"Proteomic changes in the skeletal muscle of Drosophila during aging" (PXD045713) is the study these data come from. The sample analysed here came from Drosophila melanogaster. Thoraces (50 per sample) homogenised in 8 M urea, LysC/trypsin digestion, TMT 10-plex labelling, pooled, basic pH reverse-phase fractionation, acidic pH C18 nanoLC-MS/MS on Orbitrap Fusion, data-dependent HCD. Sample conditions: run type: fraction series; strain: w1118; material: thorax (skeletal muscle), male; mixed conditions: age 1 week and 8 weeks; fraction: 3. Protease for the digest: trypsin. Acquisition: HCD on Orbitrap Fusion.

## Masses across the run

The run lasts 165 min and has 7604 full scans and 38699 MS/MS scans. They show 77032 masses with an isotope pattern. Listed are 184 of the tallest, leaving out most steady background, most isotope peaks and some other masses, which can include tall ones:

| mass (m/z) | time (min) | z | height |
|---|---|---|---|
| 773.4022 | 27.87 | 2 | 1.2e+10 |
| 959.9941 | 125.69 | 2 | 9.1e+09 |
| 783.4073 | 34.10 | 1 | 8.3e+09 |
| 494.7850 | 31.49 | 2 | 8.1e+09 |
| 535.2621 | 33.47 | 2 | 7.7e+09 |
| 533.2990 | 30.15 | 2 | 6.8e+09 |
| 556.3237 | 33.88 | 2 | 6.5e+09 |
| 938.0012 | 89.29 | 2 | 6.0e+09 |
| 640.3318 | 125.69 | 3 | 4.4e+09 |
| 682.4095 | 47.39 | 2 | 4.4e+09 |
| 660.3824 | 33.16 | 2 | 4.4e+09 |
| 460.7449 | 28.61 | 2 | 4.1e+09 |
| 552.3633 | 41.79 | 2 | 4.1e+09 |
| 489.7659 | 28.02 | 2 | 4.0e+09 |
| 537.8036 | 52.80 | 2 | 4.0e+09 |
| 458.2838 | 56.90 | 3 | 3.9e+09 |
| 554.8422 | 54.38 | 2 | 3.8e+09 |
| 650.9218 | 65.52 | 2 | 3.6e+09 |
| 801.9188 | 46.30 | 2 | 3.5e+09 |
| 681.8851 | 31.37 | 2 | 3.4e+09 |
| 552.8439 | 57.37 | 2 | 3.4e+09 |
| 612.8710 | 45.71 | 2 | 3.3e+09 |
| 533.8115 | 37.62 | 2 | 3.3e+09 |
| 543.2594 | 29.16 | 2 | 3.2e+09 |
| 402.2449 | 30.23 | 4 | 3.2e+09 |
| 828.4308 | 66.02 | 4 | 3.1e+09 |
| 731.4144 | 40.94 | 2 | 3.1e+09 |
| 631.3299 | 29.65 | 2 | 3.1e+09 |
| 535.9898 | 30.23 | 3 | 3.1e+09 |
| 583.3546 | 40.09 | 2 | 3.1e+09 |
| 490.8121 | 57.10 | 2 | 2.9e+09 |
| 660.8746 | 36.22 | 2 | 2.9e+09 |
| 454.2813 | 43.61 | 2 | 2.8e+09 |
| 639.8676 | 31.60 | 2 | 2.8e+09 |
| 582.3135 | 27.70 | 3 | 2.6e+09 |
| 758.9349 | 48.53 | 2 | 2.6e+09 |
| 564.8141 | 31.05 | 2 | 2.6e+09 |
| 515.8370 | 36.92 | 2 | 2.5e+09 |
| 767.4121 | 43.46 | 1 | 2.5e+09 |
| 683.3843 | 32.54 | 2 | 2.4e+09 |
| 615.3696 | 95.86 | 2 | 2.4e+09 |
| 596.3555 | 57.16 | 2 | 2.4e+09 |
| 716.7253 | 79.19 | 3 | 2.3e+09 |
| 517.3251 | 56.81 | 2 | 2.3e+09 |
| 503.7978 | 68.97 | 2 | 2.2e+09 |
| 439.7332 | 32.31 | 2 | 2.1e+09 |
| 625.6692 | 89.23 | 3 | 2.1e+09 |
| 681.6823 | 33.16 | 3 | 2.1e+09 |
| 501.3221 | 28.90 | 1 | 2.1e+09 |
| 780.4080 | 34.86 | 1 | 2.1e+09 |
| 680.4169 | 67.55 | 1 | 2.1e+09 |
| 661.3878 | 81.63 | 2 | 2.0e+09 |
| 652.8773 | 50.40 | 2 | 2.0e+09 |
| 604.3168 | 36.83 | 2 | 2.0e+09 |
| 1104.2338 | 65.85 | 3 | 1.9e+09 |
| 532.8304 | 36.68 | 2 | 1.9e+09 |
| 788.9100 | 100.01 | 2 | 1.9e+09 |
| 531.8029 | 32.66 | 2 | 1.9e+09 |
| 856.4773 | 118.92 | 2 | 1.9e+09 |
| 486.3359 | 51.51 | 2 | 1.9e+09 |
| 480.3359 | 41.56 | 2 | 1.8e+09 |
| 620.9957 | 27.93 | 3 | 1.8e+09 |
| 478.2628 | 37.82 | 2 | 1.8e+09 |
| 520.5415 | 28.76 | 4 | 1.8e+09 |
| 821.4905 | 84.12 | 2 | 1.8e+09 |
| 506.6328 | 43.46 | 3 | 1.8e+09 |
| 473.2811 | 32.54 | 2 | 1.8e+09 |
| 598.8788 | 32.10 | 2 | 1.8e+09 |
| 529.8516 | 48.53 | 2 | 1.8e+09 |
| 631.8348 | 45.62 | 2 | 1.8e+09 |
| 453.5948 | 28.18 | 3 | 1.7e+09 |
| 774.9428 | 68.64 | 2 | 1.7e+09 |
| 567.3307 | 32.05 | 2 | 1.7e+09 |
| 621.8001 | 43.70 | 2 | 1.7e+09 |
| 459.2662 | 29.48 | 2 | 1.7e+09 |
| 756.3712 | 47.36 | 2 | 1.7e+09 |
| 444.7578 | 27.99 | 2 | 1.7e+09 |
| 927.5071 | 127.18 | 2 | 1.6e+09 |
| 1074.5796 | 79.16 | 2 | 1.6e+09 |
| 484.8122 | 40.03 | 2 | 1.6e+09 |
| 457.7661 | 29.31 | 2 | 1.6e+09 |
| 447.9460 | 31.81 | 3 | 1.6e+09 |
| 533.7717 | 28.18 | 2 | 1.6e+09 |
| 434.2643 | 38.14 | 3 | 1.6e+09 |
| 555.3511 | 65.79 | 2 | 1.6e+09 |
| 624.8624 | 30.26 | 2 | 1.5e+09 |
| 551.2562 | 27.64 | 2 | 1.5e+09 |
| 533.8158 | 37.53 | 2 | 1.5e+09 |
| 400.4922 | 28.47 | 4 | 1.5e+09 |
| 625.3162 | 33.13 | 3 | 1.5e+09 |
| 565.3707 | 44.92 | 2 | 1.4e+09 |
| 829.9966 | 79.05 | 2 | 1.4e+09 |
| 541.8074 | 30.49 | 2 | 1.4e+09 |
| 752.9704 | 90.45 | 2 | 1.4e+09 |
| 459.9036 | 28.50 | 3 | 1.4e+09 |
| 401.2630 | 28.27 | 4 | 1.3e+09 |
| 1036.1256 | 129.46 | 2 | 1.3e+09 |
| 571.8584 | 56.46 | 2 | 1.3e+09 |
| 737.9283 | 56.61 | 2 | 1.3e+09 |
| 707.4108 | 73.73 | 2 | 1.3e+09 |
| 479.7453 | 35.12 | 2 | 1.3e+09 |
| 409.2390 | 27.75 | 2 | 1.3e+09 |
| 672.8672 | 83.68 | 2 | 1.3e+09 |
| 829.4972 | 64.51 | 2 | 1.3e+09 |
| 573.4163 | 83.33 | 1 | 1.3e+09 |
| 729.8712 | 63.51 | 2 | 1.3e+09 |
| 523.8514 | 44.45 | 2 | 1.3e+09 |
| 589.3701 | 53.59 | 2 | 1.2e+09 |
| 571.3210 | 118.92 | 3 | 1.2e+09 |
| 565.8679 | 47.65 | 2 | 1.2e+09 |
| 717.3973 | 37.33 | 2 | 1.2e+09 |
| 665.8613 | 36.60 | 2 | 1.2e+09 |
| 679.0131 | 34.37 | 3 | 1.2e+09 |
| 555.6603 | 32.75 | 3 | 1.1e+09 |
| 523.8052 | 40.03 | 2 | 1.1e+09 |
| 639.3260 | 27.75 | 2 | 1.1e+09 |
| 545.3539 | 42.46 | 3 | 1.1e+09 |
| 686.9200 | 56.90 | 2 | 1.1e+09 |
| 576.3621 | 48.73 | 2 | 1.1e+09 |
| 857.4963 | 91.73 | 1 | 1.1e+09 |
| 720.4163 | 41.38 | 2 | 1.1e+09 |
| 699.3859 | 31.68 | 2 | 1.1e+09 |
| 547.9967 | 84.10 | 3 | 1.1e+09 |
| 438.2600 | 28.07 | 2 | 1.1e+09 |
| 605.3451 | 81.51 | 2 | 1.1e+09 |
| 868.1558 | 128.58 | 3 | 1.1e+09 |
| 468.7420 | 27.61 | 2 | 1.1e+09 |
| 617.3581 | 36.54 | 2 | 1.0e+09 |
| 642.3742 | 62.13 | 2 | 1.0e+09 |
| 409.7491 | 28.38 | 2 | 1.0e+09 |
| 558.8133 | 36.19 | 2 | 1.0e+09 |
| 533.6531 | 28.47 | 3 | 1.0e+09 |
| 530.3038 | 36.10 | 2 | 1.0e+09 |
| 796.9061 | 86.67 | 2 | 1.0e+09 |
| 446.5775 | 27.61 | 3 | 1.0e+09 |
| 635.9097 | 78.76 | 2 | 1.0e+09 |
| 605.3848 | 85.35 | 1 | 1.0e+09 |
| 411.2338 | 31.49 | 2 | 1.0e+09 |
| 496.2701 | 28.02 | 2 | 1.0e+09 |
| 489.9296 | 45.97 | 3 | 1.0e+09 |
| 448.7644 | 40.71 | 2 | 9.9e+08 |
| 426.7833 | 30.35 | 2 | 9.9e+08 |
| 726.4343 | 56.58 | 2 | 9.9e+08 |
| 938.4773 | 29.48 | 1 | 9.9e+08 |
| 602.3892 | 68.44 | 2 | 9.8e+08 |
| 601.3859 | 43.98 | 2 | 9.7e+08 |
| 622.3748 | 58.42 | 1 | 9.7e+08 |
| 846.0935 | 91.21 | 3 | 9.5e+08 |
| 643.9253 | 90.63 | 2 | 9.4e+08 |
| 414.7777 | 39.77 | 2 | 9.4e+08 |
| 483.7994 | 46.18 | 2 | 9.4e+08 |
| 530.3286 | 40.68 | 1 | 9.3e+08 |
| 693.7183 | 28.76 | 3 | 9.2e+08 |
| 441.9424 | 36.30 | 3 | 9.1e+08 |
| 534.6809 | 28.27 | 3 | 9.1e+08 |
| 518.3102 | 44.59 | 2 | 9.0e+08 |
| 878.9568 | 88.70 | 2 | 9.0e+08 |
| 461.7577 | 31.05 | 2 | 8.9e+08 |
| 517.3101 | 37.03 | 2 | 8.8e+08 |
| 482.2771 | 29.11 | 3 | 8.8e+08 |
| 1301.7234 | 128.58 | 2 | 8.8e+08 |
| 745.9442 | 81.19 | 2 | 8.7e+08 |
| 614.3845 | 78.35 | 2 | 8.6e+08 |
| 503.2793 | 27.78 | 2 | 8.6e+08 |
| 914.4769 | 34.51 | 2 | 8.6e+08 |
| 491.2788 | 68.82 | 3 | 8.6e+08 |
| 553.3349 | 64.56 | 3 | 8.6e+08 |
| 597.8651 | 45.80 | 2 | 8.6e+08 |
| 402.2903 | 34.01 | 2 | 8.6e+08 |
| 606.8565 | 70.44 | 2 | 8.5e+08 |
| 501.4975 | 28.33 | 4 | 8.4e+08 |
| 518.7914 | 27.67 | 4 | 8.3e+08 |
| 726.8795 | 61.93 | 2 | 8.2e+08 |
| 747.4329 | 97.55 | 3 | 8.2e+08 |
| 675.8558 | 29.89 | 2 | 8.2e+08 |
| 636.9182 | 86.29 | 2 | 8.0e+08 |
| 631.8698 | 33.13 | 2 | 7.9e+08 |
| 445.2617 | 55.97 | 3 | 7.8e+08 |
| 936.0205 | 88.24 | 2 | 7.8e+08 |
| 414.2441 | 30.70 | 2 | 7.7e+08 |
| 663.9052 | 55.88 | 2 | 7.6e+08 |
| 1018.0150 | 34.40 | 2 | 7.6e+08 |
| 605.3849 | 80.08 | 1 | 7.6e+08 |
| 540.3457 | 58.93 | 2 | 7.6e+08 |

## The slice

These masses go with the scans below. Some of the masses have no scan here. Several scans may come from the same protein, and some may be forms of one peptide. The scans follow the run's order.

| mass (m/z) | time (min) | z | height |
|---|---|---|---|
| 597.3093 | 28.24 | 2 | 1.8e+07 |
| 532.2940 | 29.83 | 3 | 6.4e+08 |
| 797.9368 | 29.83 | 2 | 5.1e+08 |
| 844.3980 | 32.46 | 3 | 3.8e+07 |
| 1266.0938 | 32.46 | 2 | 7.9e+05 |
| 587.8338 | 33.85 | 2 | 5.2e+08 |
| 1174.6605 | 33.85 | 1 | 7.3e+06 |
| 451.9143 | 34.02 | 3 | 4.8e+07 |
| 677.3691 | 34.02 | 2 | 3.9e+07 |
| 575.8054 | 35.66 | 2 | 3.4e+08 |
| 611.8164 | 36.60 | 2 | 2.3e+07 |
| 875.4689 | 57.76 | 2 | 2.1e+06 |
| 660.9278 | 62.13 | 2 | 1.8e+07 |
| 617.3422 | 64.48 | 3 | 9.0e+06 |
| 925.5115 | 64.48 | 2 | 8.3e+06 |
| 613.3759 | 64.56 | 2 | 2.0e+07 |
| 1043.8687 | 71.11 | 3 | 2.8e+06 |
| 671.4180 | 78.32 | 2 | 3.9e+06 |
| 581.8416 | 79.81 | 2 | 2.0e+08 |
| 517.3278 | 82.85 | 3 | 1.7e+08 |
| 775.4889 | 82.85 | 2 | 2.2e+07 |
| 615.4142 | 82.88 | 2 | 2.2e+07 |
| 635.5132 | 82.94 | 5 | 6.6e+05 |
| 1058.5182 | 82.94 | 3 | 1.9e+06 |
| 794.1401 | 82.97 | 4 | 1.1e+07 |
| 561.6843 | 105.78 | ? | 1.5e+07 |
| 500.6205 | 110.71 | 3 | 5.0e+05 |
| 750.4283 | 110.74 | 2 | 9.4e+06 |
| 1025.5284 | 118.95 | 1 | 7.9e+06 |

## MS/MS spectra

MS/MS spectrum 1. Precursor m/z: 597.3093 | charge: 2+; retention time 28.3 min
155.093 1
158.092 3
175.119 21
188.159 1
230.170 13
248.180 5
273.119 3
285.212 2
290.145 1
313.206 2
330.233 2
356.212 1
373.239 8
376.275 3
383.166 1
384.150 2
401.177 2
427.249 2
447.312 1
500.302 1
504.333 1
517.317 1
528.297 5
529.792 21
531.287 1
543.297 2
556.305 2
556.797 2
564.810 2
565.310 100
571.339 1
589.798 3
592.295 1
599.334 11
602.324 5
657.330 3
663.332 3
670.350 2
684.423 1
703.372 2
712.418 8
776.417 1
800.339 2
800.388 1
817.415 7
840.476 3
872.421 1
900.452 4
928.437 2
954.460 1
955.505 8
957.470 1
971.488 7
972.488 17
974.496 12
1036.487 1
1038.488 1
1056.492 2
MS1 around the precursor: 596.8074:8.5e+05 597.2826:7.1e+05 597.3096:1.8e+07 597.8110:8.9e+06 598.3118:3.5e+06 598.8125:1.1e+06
Ranked matches:
1) (tmt)-M(ox)NTALQDR	high
Protein: Short stop, isoform H (shot, A1Z9J3)
Explained peaks:
158.092: y1-NH3
175.119: y1
230.170: tag ion
273.119: y2-NH3
290.145: y2
401.177: y3-NH3
427.249: b2-CH4SO
528.297: b3-CH4SO
531.287: y4
565.310: parent-CH4SO(2+)
592.295: b3
599.334: b4-CH4SO
602.324: y5
663.332: b4
703.372: y6
712.418: b5-CH4SO
776.417: b5
800.388: y7-NH3
817.415: y7
840.476: b6-CH4SO
955.505: b7-CH4SO

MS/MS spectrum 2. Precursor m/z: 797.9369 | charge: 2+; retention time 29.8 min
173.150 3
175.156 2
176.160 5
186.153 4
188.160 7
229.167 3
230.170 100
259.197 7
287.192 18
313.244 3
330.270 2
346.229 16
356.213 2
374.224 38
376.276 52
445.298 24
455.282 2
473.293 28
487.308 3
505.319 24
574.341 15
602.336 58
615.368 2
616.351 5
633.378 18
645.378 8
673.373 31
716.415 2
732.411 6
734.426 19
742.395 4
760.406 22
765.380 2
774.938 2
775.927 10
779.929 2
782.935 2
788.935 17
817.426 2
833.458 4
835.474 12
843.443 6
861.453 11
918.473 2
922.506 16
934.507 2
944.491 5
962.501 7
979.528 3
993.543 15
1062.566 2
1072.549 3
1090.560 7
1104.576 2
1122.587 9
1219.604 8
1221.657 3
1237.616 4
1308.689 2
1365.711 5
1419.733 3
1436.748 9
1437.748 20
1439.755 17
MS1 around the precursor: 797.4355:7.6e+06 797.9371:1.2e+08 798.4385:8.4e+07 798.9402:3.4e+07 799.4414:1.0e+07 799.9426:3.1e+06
Ranked matches:
1) (tmt)-GSVEASTTQEK(tmt)	high
Protein: Short stop, isoform H (shot, A1Z9J3)
Explained peaks:
230.170: tag ion
259.197: a1
287.192: b1
346.229: a2
356.213: b2-H2O
374.224: b2
376.276: y1
445.298: a3
455.282: b3-H2O
473.293: b3
487.308: y2-H2O
505.319: y2
574.341: a4
602.336: b4
615.368: y3-H2O
616.351: y3-NH3
633.378: y3
645.378: a5
673.373: b5
716.415: y4-H2O
732.411: a6
734.426: y4
742.395: b6-H2O
760.406: b6
788.935: parent-H2O(2+)
833.458: a7
835.474: y5
843.443: b7-H2O
861.453: b7
922.506: y6
934.507: a8
944.491: b8-H2O
962.501: b8
993.543: y7
1062.566: a9
1072.549: b9-H2O
1090.560: b9
1104.576: y8-H2O
1122.587: y8
1219.604: b10
1221.657: y9
1308.689: y10

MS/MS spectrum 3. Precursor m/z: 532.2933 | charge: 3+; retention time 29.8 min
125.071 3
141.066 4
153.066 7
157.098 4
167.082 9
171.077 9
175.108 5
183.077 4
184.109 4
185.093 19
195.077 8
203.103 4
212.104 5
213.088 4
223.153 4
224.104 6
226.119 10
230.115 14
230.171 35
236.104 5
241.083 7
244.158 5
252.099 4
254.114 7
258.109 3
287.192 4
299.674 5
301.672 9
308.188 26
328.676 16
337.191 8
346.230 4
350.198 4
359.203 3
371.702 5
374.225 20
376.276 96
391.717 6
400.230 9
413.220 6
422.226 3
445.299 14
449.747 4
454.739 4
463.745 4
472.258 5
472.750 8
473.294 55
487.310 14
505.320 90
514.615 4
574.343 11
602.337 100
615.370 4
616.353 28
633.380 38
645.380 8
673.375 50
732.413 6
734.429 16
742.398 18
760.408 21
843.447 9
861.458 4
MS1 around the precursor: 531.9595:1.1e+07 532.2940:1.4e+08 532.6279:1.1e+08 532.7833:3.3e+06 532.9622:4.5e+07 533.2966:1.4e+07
Same neutral mass as scan 2, in a different charge state and at about the same time. Recurring here: that scan's b4, b5, b6, b7, y1, y2, y3 and y4.
Ranked matches:
1) (tmt)-GSVEASTTQEK(tmt)	high
Protein: Short stop, isoform H (shot, A1Z9J3)
Explained peaks:
175.108: internal-TT-CO
185.093: internal-TT-H2O
203.103: internal-TT
212.104: internal-TQ-H2O
230.115: internal-TQ
230.171: tag ion
244.158: y2-H2O(2+)
258.109: internal-QE
287.192: b1
308.188: y3-H2O(2+)
346.230: a2
359.203: y4-NH3(2+)
374.225: b2
376.276: y1
445.299: a3
473.294: b3
487.310: y2-H2O
505.320: y2
574.343: a4
602.337: b4
615.370: y3-H2O
616.353: y3-NH3
633.380: y3
645.380: a5
673.375: b5
732.413: a6
734.429: y4
742.398: b6-H2O
760.408: b6
843.447: b7-H2O
861.458: b7

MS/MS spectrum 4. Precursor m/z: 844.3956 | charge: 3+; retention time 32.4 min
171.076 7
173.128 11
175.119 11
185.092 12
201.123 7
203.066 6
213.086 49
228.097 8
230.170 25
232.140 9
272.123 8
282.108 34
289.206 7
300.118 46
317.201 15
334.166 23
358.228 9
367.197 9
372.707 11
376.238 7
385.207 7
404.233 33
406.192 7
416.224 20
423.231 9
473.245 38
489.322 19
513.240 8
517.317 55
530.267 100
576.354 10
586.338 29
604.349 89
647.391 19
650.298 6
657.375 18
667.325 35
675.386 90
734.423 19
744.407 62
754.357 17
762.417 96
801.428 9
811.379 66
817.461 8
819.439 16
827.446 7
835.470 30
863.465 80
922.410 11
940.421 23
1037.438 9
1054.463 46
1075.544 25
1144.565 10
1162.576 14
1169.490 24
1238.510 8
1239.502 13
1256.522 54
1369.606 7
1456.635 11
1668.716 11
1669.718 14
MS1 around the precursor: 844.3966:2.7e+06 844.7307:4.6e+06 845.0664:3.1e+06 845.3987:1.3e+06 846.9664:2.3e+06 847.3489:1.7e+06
Ranked matches:
1) (tmt)-SSLSASTPDSLSDNEGSHGGPSGR	high
Protein: Short stop, isoform H (shot, A1Z9J3)
Explained peaks:
173.128: internal-SL-CO
175.119: y1
185.092: internal-PS
201.123: internal-SL
203.066: internal-DS
213.086: internal-PD
230.170: tag ion
232.140: y2
282.108: internal-PDS-H2O
289.206: a1
300.118: internal-PDS
317.201: b1
334.166: y7(2+)
376.238: a2
404.233: b2
406.192: y9(2+)
416.224: y4
473.245: y5
489.322: a3
513.240: y6-NH3
517.317: b3
530.267: y6
576.354: a4
586.338: b4-H2O
604.349: b4
647.391: a5
650.298: y7-NH3
657.375: b5-H2O
667.325: y7
675.386: b5
734.423: a6
744.407: b6-H2O
754.357: y8
762.417: b6
811.379: y9
835.470: a7
863.465: b7
922.410: y10-H2O
940.421: y10
1037.438: y11-NH3
1054.463: y11
1075.544: b9
1144.565: b10-H2O
1162.576: b10
1169.490: y12
1238.510: y13-H2O
1239.502: y13-NH3
1256.522: y13
1369.606: y14
1456.635: y15
1668.716: y17
1669.718: y17 M+1

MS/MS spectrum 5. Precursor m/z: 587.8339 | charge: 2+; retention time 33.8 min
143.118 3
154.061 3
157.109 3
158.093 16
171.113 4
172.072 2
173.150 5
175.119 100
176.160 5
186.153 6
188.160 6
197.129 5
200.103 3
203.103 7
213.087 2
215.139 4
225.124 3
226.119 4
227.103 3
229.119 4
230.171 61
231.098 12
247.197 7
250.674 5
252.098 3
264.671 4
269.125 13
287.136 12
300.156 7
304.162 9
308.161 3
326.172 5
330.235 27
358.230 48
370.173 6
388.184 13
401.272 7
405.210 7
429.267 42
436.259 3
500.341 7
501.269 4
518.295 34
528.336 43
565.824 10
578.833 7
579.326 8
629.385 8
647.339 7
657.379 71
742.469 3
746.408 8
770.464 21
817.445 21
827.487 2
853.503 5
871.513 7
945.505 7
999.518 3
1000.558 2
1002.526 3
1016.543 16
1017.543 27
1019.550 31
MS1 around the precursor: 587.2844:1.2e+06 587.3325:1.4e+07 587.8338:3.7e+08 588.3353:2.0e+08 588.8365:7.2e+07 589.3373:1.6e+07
Ranked matches:
1) (tmt)-QAVELTER	high
Protein: Short stop, isoform H (shot, A1Z9J3)
Explained peaks:
143.118: internal-AV-CO
157.109: y1-H2O
158.093: y1-NH3
171.113: internal-AV
175.119: y1
197.129: internal-LT-H2O
203.103: internal-TE-CO
213.087: internal-TE-H2O
215.139: internal-LT
229.119: internal-VE
230.171: tag ion
231.098: internal-TE
287.136: y2-NH3
300.156: internal-AVE
304.162: y2
330.235: a1
358.230: b1
388.184: y3-NH3
401.272: a2
405.210: y3
429.267: b2
500.341: a3
501.269: y4-NH3
518.295: y4
528.336: b3
578.833: parent-H2O(2+)
579.326: parent-NH3(2+)
629.385: a4
647.339: y5
657.379: b4
742.469: a5
746.408: y6
770.464: b5
817.445: y7
853.503: b6-H2O
871.513: b6
1000.558: b7

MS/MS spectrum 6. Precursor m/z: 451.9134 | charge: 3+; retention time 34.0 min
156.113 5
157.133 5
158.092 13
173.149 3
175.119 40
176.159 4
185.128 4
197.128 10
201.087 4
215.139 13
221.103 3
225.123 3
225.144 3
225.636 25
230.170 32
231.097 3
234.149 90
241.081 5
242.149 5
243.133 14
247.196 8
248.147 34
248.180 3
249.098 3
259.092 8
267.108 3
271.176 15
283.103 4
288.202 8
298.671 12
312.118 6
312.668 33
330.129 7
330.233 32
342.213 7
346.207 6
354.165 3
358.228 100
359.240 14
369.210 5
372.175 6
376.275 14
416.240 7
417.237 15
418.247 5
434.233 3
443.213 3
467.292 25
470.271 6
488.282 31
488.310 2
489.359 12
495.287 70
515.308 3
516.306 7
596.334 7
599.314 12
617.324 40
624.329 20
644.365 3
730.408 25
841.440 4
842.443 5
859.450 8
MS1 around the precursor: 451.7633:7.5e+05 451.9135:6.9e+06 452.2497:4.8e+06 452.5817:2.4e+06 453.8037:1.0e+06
Ranked matches:
1) (tmt)-QHELEEALR	high
Protein: Short stop, isoform H (shot, A1Z9J3)
Explained peaks:
157.133: internal-AL-CO
158.092: y1-NH3
175.119: y1
185.128: internal-AL
201.087: internal-EA
215.139: internal-EL-CO
225.123: internal-EL-H2O
230.170: tag ion
231.097: internal-EE-CO
241.081: internal-EE-H2O
243.133: internal-EL
248.147: b2(2+)
249.098: internal-HE-H2O
259.092: internal-EE
267.108: internal-HE
271.176: y2-NH3
288.202: y2
312.118: internal-EEA-H2O
312.668: b3(2+)
330.129: internal-EEA
330.233: a1
342.213: y3-NH3
354.165: internal-ELE-H2O
358.228: b1
359.240: y3
369.210: b4(2+)
372.175: internal-ELE
443.213: internal-LEEA
467.292: a2
470.271: y4-H2O
488.282: y4
495.287: b2
596.334: a3
599.314: y5-H2O
617.324: y5
624.329: b3
730.408: y6
841.440: y7-H2O
859.450: y7

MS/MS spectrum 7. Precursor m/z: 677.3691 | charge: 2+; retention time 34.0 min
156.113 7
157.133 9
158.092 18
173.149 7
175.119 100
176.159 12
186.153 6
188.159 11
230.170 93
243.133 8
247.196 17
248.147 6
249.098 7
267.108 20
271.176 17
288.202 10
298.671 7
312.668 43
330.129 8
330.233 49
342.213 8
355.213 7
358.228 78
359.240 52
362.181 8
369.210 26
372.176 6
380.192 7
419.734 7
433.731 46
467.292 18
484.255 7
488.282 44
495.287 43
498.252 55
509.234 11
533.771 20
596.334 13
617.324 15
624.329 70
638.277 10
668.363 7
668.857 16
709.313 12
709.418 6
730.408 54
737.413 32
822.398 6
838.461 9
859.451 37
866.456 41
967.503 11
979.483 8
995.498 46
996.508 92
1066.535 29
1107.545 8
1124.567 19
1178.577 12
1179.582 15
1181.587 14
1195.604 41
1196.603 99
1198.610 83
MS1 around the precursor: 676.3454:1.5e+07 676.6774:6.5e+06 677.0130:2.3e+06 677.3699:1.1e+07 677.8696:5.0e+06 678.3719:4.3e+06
Same neutral mass as scan 6, in a different charge state and at about the same time. Shared peaks include scan 6's b4(2+), y1, y2, y3, y4, y5, y6 and y7.
Ranked matches:
1) (tmt)-QHELEEALR	high
Protein: Short stop, isoform H (shot, A1Z9J3)
Explained peaks:
158.092: y1-NH3
175.119: y1
230.170: tag ion
243.133: internal-EL
249.098: internal-HE-H2O
267.108: internal-HE
271.176: y2-NH3
288.202: y2
330.129: internal-EEA
330.233: a1
342.213: y3-NH3
358.228: b1
359.240: y3
362.181: internal-HEL-H2O
369.210: b4(2+)
372.176: internal-ELE
380.192: internal-HEL
433.731: b5(2+)
467.292: a2
488.282: y4
495.287: b2
498.252: b6(2+)
509.234: internal-HELE
533.771: b7(2+)
596.334: a3
617.324: y5
624.329: b3
668.363: parent-H2O(2+)
668.857: parent-NH3(2+)
709.418: a4
730.408: y6
737.413: b4
838.461: a5
859.451: y7
866.456: b5
967.503: a6
979.483: y8-NH3
995.498: b6
996.508: y8
1066.535: b7

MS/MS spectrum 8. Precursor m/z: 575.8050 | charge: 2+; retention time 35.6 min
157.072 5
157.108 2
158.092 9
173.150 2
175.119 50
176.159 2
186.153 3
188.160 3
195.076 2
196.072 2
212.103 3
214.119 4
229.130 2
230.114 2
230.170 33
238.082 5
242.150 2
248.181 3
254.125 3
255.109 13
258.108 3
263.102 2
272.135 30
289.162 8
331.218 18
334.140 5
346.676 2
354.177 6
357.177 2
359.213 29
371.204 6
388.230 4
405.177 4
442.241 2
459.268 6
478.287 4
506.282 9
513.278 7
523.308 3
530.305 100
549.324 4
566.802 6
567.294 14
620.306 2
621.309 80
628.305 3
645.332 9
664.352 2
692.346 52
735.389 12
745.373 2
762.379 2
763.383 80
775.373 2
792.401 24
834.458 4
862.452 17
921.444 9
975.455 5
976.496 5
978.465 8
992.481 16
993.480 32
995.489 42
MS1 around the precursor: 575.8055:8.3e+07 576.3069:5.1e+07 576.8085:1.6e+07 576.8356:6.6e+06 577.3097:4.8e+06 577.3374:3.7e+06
Ranked matches:
1) (tmt)-EFDAAVNR	high
Protein: Short stop, isoform H (shot, A1Z9J3)
Explained peaks:
157.108: y1-H2O
158.092: y1-NH3
175.119: y1
214.119: internal-VN
230.170: tag ion
242.150: internal-AAV
258.108: internal-DAA
263.102: internal-FD
272.135: y2-NH3
289.162: y2
331.218: a1
334.140: internal-FDA
357.177: internal-DAAV
359.213: b1
371.204: y3-NH3
388.230: y3
405.177: internal-FDAA
442.241: y4-NH3
459.268: y4
478.287: a2
506.282: b2
513.278: y5-NH3
530.305: y5
566.802: parent-H2O(2+)
567.294: parent-NH3(2+)
621.309: b3
628.305: y6-NH3
645.332: y6
664.352: a4
692.346: b4
735.389: a5
745.373: b5-H2O
763.383: b5
775.373: y7-NH3
792.401: y7
834.458: a6
862.452: b6
976.496: b7

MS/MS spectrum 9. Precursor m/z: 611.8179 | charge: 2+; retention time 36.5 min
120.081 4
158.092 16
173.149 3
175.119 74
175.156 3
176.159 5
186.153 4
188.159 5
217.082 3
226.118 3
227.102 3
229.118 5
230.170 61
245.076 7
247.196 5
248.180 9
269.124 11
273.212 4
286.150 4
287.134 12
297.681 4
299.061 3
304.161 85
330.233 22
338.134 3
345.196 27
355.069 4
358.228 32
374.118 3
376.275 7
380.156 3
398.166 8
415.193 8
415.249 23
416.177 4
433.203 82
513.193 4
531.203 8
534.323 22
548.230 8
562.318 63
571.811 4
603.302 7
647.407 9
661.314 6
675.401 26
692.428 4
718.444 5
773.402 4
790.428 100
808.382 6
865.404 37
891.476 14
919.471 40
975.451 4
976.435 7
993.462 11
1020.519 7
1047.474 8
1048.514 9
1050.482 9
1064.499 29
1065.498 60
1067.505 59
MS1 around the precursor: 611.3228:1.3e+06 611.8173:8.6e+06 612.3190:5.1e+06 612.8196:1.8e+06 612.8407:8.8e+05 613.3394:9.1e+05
Ranked matches:
1) (tmt)-QGFIDEER	high
Protein: Short stop, isoform H (shot, A1Z9J3)
Explained peaks:
120.081: Imm-F
158.092: y1-NH3
175.119: y1
217.082: internal-DE-CO
229.118: internal-ID
230.170: tag ion
245.076: internal-DE
286.150: y2-H2O
287.134: y2-NH3
304.161: y2
330.233: a1
358.228: b1
374.118: internal-DEE
415.193: y3-H2O
415.249: b2
416.177: y3-NH3
433.203: y3
531.203: y4-NH3
534.323: a3
548.230: y4
562.318: b3
603.302: parent-NH3(2+)
647.407: a4
661.314: y5
675.401: b4
773.402: b5-NH3
790.428: b5
808.382: y6
865.404: y7
891.476: a6
919.471: b6
1020.519: a7
1048.514: b7

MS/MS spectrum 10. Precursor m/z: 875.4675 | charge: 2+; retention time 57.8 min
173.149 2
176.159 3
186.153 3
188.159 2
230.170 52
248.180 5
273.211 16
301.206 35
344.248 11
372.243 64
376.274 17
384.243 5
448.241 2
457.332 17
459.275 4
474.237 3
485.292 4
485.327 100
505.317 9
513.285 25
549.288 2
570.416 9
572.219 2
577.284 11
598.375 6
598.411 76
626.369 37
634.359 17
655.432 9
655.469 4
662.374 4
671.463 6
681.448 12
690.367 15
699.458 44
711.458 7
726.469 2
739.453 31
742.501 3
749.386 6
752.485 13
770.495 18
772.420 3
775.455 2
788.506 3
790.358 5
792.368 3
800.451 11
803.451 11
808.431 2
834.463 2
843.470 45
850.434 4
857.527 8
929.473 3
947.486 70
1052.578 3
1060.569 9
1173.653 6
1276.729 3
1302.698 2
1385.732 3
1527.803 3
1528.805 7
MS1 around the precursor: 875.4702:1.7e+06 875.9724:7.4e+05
Ranked matches:
1) (tmt)-AM(ox)ELIPTDEEK(tmt)	high
Protein: Short stop, isoform H (shot, A1Z9J3)
Explained peaks:
230.170: tag ion
273.211: a1
301.206: b1
376.274: y1
384.243: b2-CH4SO
448.241: b2
505.317: y2
513.285: b3-CH4SO
549.288: a3
572.219: internal-PTDEE
577.284: b3
626.369: b4-CH4SO
634.359: y3
662.374: a4
690.367: b4
739.453: b5-CH4SO
749.386: y4
775.455: a5
803.451: b5
843.470: parent-CH4SO(2+)
850.434: y5
929.473: y6-H2O
947.486: y6
1052.578: b8-CH4SO
1060.569: y7
1173.653: y8
1302.698: y9
1385.732: y10-CH4SO

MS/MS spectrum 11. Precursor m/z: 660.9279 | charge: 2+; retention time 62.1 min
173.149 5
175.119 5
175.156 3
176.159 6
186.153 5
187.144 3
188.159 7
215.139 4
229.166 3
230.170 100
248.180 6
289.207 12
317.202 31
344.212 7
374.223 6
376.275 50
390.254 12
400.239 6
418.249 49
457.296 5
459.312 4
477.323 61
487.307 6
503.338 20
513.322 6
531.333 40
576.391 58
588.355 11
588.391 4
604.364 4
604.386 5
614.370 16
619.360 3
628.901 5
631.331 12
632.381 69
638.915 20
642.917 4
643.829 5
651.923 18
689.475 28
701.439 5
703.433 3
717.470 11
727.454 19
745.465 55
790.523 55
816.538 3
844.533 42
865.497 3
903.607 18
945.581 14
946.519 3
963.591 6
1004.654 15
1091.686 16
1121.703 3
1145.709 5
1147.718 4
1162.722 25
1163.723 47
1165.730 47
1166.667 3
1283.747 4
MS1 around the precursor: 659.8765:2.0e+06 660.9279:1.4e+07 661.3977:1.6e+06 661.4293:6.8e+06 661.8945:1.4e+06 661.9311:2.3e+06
Ranked matches:
1) (tmt)-STITIVTK(tmt)	high
Protein: Short stop, isoform H (shot, A1Z9J3)
Explained peaks:
187.144: internal-TI-CO
215.139: internal-TI
230.170: tag ion
289.207: a1
317.202: b1
376.275: y1
390.254: a2
400.239: b2-H2O
418.249: b2
459.312: y2-H2O
477.323: y2
503.338: a3
513.322: b3-H2O
531.333: b3
576.391: y3
604.386: a4
614.370: b4-H2O
632.381: b4
651.923: parent-H2O(2+)
689.475: y4
717.470: a5
727.454: b5-H2O
745.465: b5
790.523: y5
816.538: a6
844.533: b6
903.607: y6
945.581: b7
1004.654: y7

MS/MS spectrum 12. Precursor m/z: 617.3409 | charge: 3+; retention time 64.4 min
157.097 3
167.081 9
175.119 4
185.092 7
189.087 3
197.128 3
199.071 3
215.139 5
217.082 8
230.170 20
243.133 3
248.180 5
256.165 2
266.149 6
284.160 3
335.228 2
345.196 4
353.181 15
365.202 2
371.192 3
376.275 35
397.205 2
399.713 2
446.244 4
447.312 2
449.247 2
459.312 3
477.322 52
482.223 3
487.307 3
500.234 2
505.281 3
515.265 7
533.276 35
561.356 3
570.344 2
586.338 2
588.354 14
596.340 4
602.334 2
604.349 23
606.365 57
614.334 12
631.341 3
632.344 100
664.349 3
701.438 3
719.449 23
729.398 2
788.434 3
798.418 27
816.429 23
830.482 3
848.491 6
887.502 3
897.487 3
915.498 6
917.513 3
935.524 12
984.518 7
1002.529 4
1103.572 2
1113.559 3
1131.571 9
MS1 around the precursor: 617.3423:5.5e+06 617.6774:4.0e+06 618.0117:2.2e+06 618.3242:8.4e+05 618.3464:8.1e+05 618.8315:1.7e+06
Ranked matches:
1) (tmt)-DTSVPSVSEIETK(tmt)	high
Protein: Short stop, isoform H (shot, A1Z9J3)
Explained peaks:
157.097: internal-PS-CO
167.081: internal-PS-H2O
185.092: internal-PS
189.087: internal-TS
197.128: internal-VP
199.071: internal-SE-H2O
215.139: internal-EI-CO
217.082: internal-SE
230.170: tag ion
243.133: internal-EI
266.149: internal-SVP-H2O
284.160: internal-SVP
345.196: b1
371.192: internal-SVPS
376.275: y1
446.244: b2
459.312: y2-H2O
477.322: y2
500.234: internal-PSVSE
505.281: a3
515.265: b3-H2O
533.276: b3
588.354: y3-H2O
604.349: a4
606.365: y3
614.334: b4-H2O
632.344: b4
701.438: y4-H2O
719.449: y4
729.398: b5
788.434: a6
798.418: b6-H2O
816.429: b6
830.482: y5-H2O
848.491: y5
887.502: a7
897.487: b7-H2O
915.498: b7
917.513: y6-H2O
935.524: y6
984.518: b8-H2O
1002.529: b8
1103.572: a9
1113.559: b9-H2O
1131.571: b9

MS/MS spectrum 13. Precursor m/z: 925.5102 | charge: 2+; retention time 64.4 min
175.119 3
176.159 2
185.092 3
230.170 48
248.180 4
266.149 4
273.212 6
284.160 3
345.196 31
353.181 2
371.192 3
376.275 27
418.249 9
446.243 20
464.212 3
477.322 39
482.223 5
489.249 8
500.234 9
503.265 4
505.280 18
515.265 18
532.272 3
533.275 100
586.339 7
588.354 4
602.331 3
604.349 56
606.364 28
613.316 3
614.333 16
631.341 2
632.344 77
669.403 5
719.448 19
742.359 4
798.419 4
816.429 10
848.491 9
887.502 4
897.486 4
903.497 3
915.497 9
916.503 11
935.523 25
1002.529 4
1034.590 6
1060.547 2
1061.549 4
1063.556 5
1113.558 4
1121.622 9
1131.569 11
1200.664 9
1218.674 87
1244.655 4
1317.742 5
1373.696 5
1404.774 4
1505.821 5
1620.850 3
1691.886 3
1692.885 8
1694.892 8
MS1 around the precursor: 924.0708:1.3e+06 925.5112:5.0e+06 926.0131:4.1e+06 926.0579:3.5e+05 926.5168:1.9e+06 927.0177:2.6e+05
The same neutral mass as scan 12, at another charge and at about the same time. Recurring here: scan 12's b8, b9, y1, y2, y3, y4, y5 and y6.
Ranked matches:
1) (tmt)-DTSVPSVSEIETK(tmt)	high
Protein: Short stop, isoform H (shot, A1Z9J3)
Explained peaks:
185.092: internal-PS
230.170: tag ion
266.149: internal-SVP-H2O
284.160: internal-SVP
345.196: b1
371.192: internal-SVPS
376.275: y1
418.249: a2
446.243: b2
477.322: y2
500.234: internal-PSVSE
505.280: a3
515.265: b3-H2O
533.275: b3
588.354: y3-H2O
604.349: a4
606.364: y3
613.316: internal-PSVSEI
614.333: b4-H2O
632.344: b4
719.448: y4
798.419: b6-H2O
816.429: b6
848.491: y5
887.502: a7
897.486: b7-H2O
915.497: b7
916.503: parent-H2O(2+)
935.523: y6
1002.529: b8
1034.590: y7
1113.558: b9-H2O
1121.622: y8
1131.569: b9
1200.664: y9-H2O
1218.674: y9
1244.655: b10
1317.742: y10
1373.696: b11
1404.774: y11
1505.821: y12

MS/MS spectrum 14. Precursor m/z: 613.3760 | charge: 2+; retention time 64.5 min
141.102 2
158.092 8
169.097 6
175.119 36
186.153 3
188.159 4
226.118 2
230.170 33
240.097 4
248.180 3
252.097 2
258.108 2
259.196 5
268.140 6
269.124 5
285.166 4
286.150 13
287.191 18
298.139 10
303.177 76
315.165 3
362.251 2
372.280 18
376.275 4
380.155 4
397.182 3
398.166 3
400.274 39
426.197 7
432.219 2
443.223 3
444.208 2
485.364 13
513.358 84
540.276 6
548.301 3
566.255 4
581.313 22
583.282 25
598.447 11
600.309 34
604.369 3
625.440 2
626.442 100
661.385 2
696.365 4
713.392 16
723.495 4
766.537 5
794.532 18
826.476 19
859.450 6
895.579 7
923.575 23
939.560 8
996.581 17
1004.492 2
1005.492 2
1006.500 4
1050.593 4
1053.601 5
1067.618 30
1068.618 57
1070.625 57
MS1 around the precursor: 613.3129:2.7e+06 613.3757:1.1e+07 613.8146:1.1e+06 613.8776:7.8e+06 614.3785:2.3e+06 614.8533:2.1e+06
Ranked matches:
1) (tmt)-GLLLPAEQR	high
Protein: Short stop, isoform H (shot, A1Z9J3)
Explained peaks:
141.102: internal-PA-CO
158.092: y1-NH3
169.097: internal-PA
175.119: y1
230.170: tag ion
240.097: internal-EQ-H2O
258.108: internal-EQ
259.196: a1
285.166: y2-H2O
286.150: y2-NH3
287.191: b1
298.139: internal-PAE
303.177: y2
372.280: a2
400.274: b2
426.197: internal-PAEQ
432.219: y3
485.364: a3
513.358: b3
583.282: y5-NH3
598.447: a4
600.309: y5
604.369: parent-H2O(2+)
626.442: b4
696.365: y6-NH3
713.392: y6
723.495: b5
766.537: a6
794.532: b6
826.476: y7
895.579: a7
923.575: b7
939.560: y8

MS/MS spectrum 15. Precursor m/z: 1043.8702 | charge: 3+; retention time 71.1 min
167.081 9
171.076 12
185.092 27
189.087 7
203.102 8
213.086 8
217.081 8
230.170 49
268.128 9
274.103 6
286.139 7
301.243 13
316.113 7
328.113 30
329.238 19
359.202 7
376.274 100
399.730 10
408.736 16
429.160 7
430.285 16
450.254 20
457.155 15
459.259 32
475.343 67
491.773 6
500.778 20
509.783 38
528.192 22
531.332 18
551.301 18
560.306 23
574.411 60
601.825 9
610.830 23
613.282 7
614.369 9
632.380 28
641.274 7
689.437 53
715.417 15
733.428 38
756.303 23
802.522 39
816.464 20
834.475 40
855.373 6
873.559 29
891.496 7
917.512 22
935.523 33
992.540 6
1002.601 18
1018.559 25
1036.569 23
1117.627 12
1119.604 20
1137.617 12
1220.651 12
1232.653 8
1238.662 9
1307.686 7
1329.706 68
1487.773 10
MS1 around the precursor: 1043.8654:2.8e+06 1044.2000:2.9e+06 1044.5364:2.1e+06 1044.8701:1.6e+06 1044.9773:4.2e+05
Ranked matches:
1) (tmt)-VTTTTTTTTTSTSEGTPDDEALDVVK(tmt)	high
Protein: Short stop, isoform H (shot, A1Z9J3)
Explained peaks:
171.076: internal-TS-H2O
185.092: internal-PD-CO
189.087: internal-TS
203.102: internal-TT
213.086: internal-PD
217.081: internal-SE
230.170: tag ion
274.103: internal-SEG
301.243: a1
316.113: internal-DEA
328.113: internal-PDD
329.238: b1
376.274: y1
429.160: internal-TPDD
430.285: b2
457.155: internal-PDDE
475.343: y2
528.192: internal-PDDEA
531.332: b3
574.411: y3
614.369: b4-H2O
632.380: b4
641.274: internal-PDDEAL
689.437: y4
715.417: b5-H2O
733.428: b5
802.522: y5
816.464: b6-H2O
834.475: b6
873.559: y6
917.512: b7-H2O
935.523: b7
1002.601: y7
1018.559: b8-H2O
1036.569: b8
1117.627: y8
1119.604: b9-H2O
1137.617: b9
1220.651: b10-H2O
1232.653: y9
1238.662: b10
1307.686: b11-H2O
1329.706: y10
1487.773: y12

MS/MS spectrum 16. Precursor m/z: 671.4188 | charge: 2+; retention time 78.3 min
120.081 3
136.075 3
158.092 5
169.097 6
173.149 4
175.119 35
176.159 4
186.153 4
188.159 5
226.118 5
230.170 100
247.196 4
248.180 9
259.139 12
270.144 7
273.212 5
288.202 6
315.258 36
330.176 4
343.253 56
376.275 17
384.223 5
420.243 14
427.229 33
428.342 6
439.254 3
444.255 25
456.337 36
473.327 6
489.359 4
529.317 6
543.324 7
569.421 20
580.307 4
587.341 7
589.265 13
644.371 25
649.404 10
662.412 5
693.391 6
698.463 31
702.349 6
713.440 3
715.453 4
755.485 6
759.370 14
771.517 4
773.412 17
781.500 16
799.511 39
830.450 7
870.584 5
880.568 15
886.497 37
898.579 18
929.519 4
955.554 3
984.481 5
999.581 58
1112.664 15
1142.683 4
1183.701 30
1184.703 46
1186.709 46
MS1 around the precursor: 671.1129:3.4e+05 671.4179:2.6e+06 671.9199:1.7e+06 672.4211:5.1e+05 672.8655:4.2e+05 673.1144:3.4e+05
Ranked matches:
1) (tmt)-IILETVPATR	high
Protein: Short stop, isoform H (shot, A1Z9J3)
Explained peaks:
158.092: y1-NH3
169.097: internal-PA
175.119: y1
230.170: tag ion
259.139: y2-NH3
270.144: internal-PAT
315.258: a1
330.176: y3-NH3
343.253: b1
427.229: y4-NH3
428.342: a2
444.255: y4
456.337: b2
543.324: y5
569.421: b3
644.371: y6
662.412: parent-H2O(2+)
698.463: b4
771.517: a5
773.412: y7
781.500: b5-H2O
799.511: b5
870.584: a6
880.568: b6-H2O
886.497: y8
898.579: b6
999.581: y9
Likely co-fragmented peptide: (tmt)-EDDIGPQVVHIYEIR/3 at m/z 671.36, with y2 288.202, y4 580.307, b3 589.265, y5 693.391, b4 702.349, b5 759.370, y6 830.450, y7 929.519, b7 984.481

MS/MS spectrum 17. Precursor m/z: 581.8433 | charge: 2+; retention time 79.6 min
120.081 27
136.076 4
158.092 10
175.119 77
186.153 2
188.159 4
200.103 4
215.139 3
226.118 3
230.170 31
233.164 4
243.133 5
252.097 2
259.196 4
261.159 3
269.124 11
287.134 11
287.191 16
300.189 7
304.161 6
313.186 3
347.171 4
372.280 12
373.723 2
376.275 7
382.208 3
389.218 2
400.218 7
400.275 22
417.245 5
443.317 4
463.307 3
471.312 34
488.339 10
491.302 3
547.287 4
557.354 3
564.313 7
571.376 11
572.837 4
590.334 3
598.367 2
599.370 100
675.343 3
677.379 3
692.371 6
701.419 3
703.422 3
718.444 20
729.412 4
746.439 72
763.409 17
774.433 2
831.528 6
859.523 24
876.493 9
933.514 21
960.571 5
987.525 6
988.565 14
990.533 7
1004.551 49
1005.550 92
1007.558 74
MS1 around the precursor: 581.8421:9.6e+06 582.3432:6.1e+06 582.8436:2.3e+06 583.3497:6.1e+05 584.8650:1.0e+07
Ranked matches:
1) (tmt)-GLAQFLER	high
Protein: Short stop, isoform H (shot, A1Z9J3)
Explained peaks:
120.081: Imm-F
158.092: y1-NH3
175.119: y1
200.103: internal-AQ
215.139: internal-LE-CO
230.170: tag ion
233.164: internal-FL-CO
243.133: internal-LE
259.196: a1
261.159: internal-FL
287.134: y2-NH3
287.191: b1
304.161: y2
313.186: internal-LAQ
347.171: internal-AQF
372.280: a2
382.208: y6(2+)
389.218: internal-QFL
400.218: y3-NH3
400.275: b2
417.245: y3
443.317: a3
471.312: b3
547.287: y4-NH3
564.313: y4
571.376: a4
572.837: parent-H2O(2+)
599.370: b4
675.343: y5-NH3
692.371: y5
718.444: a5
729.412: b5-NH3
746.439: b5
763.409: y6
831.528: a6
859.523: b6
876.493: y7
960.571: a7
988.565: b7

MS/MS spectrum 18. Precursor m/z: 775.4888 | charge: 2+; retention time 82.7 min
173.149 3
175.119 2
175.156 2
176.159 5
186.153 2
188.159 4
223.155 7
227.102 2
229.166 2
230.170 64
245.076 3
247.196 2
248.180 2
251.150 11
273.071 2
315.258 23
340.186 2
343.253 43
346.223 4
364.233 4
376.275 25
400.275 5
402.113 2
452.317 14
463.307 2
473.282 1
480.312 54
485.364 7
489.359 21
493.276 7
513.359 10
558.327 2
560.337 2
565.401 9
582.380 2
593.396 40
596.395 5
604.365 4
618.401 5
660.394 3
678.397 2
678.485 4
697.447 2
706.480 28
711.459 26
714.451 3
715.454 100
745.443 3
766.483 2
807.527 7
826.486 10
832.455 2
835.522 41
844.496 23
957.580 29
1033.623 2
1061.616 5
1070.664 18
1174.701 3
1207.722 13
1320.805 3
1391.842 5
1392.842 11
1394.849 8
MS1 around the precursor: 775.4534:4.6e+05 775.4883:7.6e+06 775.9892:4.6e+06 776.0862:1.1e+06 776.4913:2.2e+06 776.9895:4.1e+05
Ranked matches:
1) (tmt)-LHLLEPELK(tmt)	high
Protein: Short stop, isoform H (shot, A1Z9J3)
Explained peaks:
223.155: internal-HL-CO
227.102: internal-EP
230.170: tag ion
251.150: internal-HL
315.258: a1
340.186: internal-LEP
343.253: b1
364.233: internal-HLL
376.275: y1
452.317: a2
480.312: b2
489.359: y2
493.276: internal-HLLE
565.401: a3
593.396: b3
604.365: y8(2+)
618.401: y3
678.485: a4
697.447: y4-H2O
706.480: b4
715.454: y4
766.483: parent-H2O(2+)
807.527: a5
826.486: y5-H2O
835.522: b5
844.496: y5
957.580: y6
1033.623: a7
1061.616: b7
1070.664: y7
1174.701: b8
1207.722: y8

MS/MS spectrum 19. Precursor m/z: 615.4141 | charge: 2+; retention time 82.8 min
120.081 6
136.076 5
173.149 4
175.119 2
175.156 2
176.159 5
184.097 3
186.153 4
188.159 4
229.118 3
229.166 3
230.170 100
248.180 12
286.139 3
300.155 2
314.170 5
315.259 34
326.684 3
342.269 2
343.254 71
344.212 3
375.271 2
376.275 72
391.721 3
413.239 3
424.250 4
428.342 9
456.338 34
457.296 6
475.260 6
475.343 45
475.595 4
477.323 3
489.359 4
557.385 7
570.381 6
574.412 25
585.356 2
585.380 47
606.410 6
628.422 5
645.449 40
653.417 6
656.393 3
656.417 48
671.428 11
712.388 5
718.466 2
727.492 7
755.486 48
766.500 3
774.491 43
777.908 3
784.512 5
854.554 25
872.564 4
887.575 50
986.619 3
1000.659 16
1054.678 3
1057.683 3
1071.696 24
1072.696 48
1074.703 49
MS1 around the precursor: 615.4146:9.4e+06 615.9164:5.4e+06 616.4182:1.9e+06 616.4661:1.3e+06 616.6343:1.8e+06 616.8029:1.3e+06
Ranked matches:
1) (tmt)-LIEAVVK(tmt)	fairly high
Protein: Short stop, isoform H (shot, A1Z9J3)
Explained peaks:
230.170: tag ion
300.155: internal-EAV
314.170: internal-IEA
315.259: a1
343.254: b1
376.275: y1
413.239: internal-IEAV
428.342: a2
456.338: b2
475.343: y2
557.385: a3
574.412: y3
585.380: b3
606.410: parent-H2O(2+)
628.422: y4-NH3
645.449: y4
656.417: b4
727.492: a5
755.486: b5
774.491: y5
854.554: b6
887.575: y6

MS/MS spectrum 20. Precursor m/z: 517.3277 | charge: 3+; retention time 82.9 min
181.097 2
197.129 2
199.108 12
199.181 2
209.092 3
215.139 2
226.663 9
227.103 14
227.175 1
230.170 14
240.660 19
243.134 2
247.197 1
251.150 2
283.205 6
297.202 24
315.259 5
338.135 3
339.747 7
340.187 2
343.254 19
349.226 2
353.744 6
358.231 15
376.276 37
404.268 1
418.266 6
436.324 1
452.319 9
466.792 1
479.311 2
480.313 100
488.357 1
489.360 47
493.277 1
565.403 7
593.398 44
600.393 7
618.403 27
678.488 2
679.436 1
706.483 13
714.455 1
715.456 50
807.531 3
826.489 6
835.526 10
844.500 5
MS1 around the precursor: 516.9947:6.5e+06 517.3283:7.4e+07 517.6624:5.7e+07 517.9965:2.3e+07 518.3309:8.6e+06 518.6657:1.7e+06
Same neutral mass as scan 18, at another charge and at about the same time. Shared peaks include scan 18's b3, b4, b5, y1, y2, y3, y4 and y5.
Ranked matches:
1) (tmt)-LHLLEPELK(tmt)	high
Protein: Short stop, isoform H (shot, A1Z9J3)
Explained peaks:
199.108: internal-EP-CO
199.181: internal-LL-CO
209.092: internal-EP-H2O
215.139: internal-LE-CO
227.103: internal-EP
227.175: internal-LL
230.170: tag ion
240.660: b2(2+)
243.134: internal-LE
251.150: internal-HL
297.202: b3(2+)
315.259: a1
340.187: internal-LEP
343.254: b1
349.226: y4-H2O(2+)
353.744: b4(2+)
358.231: y4(2+)
376.276: y1
418.266: b5(2+)
452.319: a2
466.792: b6(2+)
480.313: b2
489.360: y2
493.277: internal-HLLE
565.403: a3
593.398: b3
600.393: y3-H2O
618.403: y3
678.488: a4
706.483: b4
715.456: y4
807.531: a5
826.489: y5-H2O
835.526: b5
844.500: y5

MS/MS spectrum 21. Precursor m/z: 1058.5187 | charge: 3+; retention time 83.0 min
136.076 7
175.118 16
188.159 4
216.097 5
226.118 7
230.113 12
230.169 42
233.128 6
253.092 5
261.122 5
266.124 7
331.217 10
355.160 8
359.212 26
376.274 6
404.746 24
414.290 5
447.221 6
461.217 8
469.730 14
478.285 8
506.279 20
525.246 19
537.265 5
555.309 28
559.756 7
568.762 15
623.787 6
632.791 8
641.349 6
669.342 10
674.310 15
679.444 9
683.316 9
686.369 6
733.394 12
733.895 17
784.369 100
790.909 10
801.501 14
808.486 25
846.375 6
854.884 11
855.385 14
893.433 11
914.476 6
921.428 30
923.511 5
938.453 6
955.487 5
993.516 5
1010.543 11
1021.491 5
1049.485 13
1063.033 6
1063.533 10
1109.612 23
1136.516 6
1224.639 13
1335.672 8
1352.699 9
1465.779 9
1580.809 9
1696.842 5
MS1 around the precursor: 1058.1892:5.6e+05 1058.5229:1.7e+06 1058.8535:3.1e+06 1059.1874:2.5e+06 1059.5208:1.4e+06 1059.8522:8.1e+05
Ranked matches:
1) (tmt)-EFYDHQSQTLDDIQDVSDEFK(tmt)R	high
Protein: Short stop, isoform H (shot, A1Z9J3)
Explained peaks:
136.076: Imm-Y
175.118: y1
216.097: internal-QS
230.113: internal-QT
230.169: tag ion
253.092: internal-DH
266.124: internal-HQ
331.217: a1
359.212: b1
404.746: y4(2+)
461.217: b5(2+)
478.285: a2
506.279: b2
525.246: b6(2+)
555.309: y7(2+)
559.756: b7-H2O(2+)
568.762: b7(2+)
623.787: b8-H2O(2+)
632.791: b8(2+)
641.349: a3
669.342: b3
674.310: b9-H2O(2+)
679.444: y3
683.316: b9(2+)
733.394: y10(2+)
733.895: y10(2+) M+1
784.369: b4
790.909: y11(2+)
808.486: y4
846.375: b12-NH3(2+)
854.884: b12(2+)
855.385: b12(2+) M+1
893.433: a5
921.428: b5
923.511: y5
955.487: y14(2+)
993.516: y6-NH3
1010.543: y6
1021.491: a6
1049.485: b6
1063.033: y16(2+)
1063.533: y16(2+) M+1
1109.612: y7
1136.516: b7
1224.639: y8
1335.672: y9-NH3
1352.699: y9
1465.779: y10
1580.809: y11

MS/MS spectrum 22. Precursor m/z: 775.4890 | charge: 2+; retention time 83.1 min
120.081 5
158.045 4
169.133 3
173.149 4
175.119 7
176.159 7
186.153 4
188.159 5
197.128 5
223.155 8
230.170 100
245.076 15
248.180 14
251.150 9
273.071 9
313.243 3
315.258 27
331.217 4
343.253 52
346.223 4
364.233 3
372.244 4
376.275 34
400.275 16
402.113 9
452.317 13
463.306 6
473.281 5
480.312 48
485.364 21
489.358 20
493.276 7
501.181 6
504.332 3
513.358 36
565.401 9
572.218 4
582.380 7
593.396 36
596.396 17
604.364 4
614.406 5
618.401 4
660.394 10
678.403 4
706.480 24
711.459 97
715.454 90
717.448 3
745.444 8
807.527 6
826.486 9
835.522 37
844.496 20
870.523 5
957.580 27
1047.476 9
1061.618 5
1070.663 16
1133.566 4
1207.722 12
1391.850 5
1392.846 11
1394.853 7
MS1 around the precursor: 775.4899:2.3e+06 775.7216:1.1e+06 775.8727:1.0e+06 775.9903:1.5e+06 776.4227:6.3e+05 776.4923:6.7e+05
The same precursor as scan 18 and at about the same time. Shared peaks include that scan's y2, y3, y4, y5, y6, y7, y8 and y8(2+).
Ranked matches:
1) (tmt)-LHLLEPELK(tmt)	high
Protein: Short stop, isoform H (shot, A1Z9J3)
Explained peaks:
223.155: internal-HL-CO
230.170: tag ion
251.150: internal-HL
315.258: a1
343.253: b1
364.233: internal-HLL
376.275: y1
452.317: a2
480.312: b2
489.358: y2
493.276: internal-HLLE
565.401: a3
593.396: b3
604.364: y8(2+)
618.401: y3
706.480: b4
715.454: y4
807.527: a5
826.486: y5-H2O
835.522: b5
844.496: y5
957.580: y6
1061.618: b7
1070.663: y7
1207.722: y8

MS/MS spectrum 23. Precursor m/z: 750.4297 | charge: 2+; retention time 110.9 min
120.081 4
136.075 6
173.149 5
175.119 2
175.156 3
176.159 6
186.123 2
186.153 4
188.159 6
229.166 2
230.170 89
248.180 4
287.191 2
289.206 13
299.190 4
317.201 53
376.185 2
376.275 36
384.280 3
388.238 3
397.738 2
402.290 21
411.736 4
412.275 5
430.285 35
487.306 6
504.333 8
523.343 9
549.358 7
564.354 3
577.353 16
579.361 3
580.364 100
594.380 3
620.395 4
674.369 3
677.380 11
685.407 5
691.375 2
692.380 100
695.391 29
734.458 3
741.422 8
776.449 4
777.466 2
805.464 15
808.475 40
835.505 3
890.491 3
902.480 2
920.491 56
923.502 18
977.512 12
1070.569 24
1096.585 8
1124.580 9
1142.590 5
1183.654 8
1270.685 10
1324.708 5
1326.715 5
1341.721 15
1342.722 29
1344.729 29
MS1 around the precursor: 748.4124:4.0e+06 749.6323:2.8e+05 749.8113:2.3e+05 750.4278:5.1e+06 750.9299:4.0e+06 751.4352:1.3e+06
Ranked matches:
1) (tmt)-SIFDIDGFK(tmt)	high
Protein: Short stop, isoform H (shot, A1Z9J3)
Explained peaks:
120.081: Imm-F
230.170: tag ion
289.206: a1
317.201: b1
376.185: internal-IFD
376.275: y1
402.290: a2
412.275: b2-H2O
430.285: b2
523.343: y2
549.358: a3
577.353: b3
580.364: y3
674.369: b4-H2O
677.380: y4-H2O
692.380: b4
695.391: y4
741.422: parent-H2O(2+)
777.466: a5
805.464: b5
808.475: y5
902.480: b6-H2O
920.491: b6
923.502: y6
977.512: b7
1070.569: y7
1096.585: a8
1124.580: b8
1183.654: y8

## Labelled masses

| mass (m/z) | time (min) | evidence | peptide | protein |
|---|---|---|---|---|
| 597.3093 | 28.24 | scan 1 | (tmt)-M(ox)NTALQDR | shot |
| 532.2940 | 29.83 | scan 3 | (tmt)-GSVEASTTQEK(tmt) | shot |
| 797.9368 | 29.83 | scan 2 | (tmt)-GSVEASTTQEK(tmt) | shot |
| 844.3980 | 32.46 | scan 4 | (tmt)-SSLSASTPDSLSDNEGSHGGPSGR | shot |
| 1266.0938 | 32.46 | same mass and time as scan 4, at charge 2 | (tmt)-SSLSASTPDSLSDNEGSHGGPSGR | shot |
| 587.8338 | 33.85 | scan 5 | (tmt)-QAVELTER | shot |
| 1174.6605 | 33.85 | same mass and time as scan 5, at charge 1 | (tmt)-QAVELTER | shot |
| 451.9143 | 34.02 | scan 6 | (tmt)-QHELEEALR | shot |
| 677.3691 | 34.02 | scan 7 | (tmt)-QHELEEALR | shot |
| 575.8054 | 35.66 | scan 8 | (tmt)-EFDAAVNR | shot |
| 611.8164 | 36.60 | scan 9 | (tmt)-QGFIDEER | shot |
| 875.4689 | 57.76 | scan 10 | (tmt)-AM(ox)ELIPTDEEK(tmt) | shot |
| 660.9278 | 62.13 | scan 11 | (tmt)-STITIVTK(tmt) | shot |
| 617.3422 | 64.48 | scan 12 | (tmt)-DTSVPSVSEIETK(tmt) | shot |
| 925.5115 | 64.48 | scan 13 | (tmt)-DTSVPSVSEIETK(tmt) | shot |
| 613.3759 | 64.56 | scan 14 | (tmt)-GLLLPAEQR | shot |
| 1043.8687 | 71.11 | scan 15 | (tmt)-VTTTTTTTTTSTSEGTPDDEALDVVK(tmt) | shot |
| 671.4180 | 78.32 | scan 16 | (tmt)-IILETVPATR | shot |
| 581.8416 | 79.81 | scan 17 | (tmt)-GLAQFLER | shot |
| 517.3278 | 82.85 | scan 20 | (tmt)-LHLLEPELK(tmt) | shot |
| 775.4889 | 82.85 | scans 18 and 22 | (tmt)-LHLLEPELK(tmt) | shot |
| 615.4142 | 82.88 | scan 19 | (tmt)-LIEAVVK(tmt) | shot |
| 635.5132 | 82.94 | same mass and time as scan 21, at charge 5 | (tmt)-EFYDHQSQTLDDIQDVSDEFK(tmt)R | shot |
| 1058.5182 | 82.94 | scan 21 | (tmt)-EFYDHQSQTLDDIQDVSDEFK(tmt)R | shot |
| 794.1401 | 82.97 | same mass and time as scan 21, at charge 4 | (tmt)-EFYDHQSQTLDDIQDVSDEFK(tmt)R | shot |
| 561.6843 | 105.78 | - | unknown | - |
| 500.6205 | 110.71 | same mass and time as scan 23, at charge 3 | (tmt)-SIFDIDGFK(tmt) | shot |
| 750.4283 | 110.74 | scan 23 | (tmt)-SIFDIDGFK(tmt) | shot |
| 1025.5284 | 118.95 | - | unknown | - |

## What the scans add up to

- Scans 1, 2, 3, 4, 5, 6, 7, 8, 9, 10, 11, 12, 13, 14, 15, 16, 17, 18, 19, 20, 21, 22 and 23: 18 peptides of Short stop, isoform H (shot, A1Z9J3). These scans cover residues 437-444, 1094-1102, 1857-1865, 2024-2031, 2073-2080, 2237-2246, 2866-2878, 3518-3543, 4217-4223, 4930-4938, 5699-5706, 5906-5913, 6445-6466, 6686-6696, 7481-7488, 7600-7610, 7629-7637 and 8601-8624 of its 8805 residues.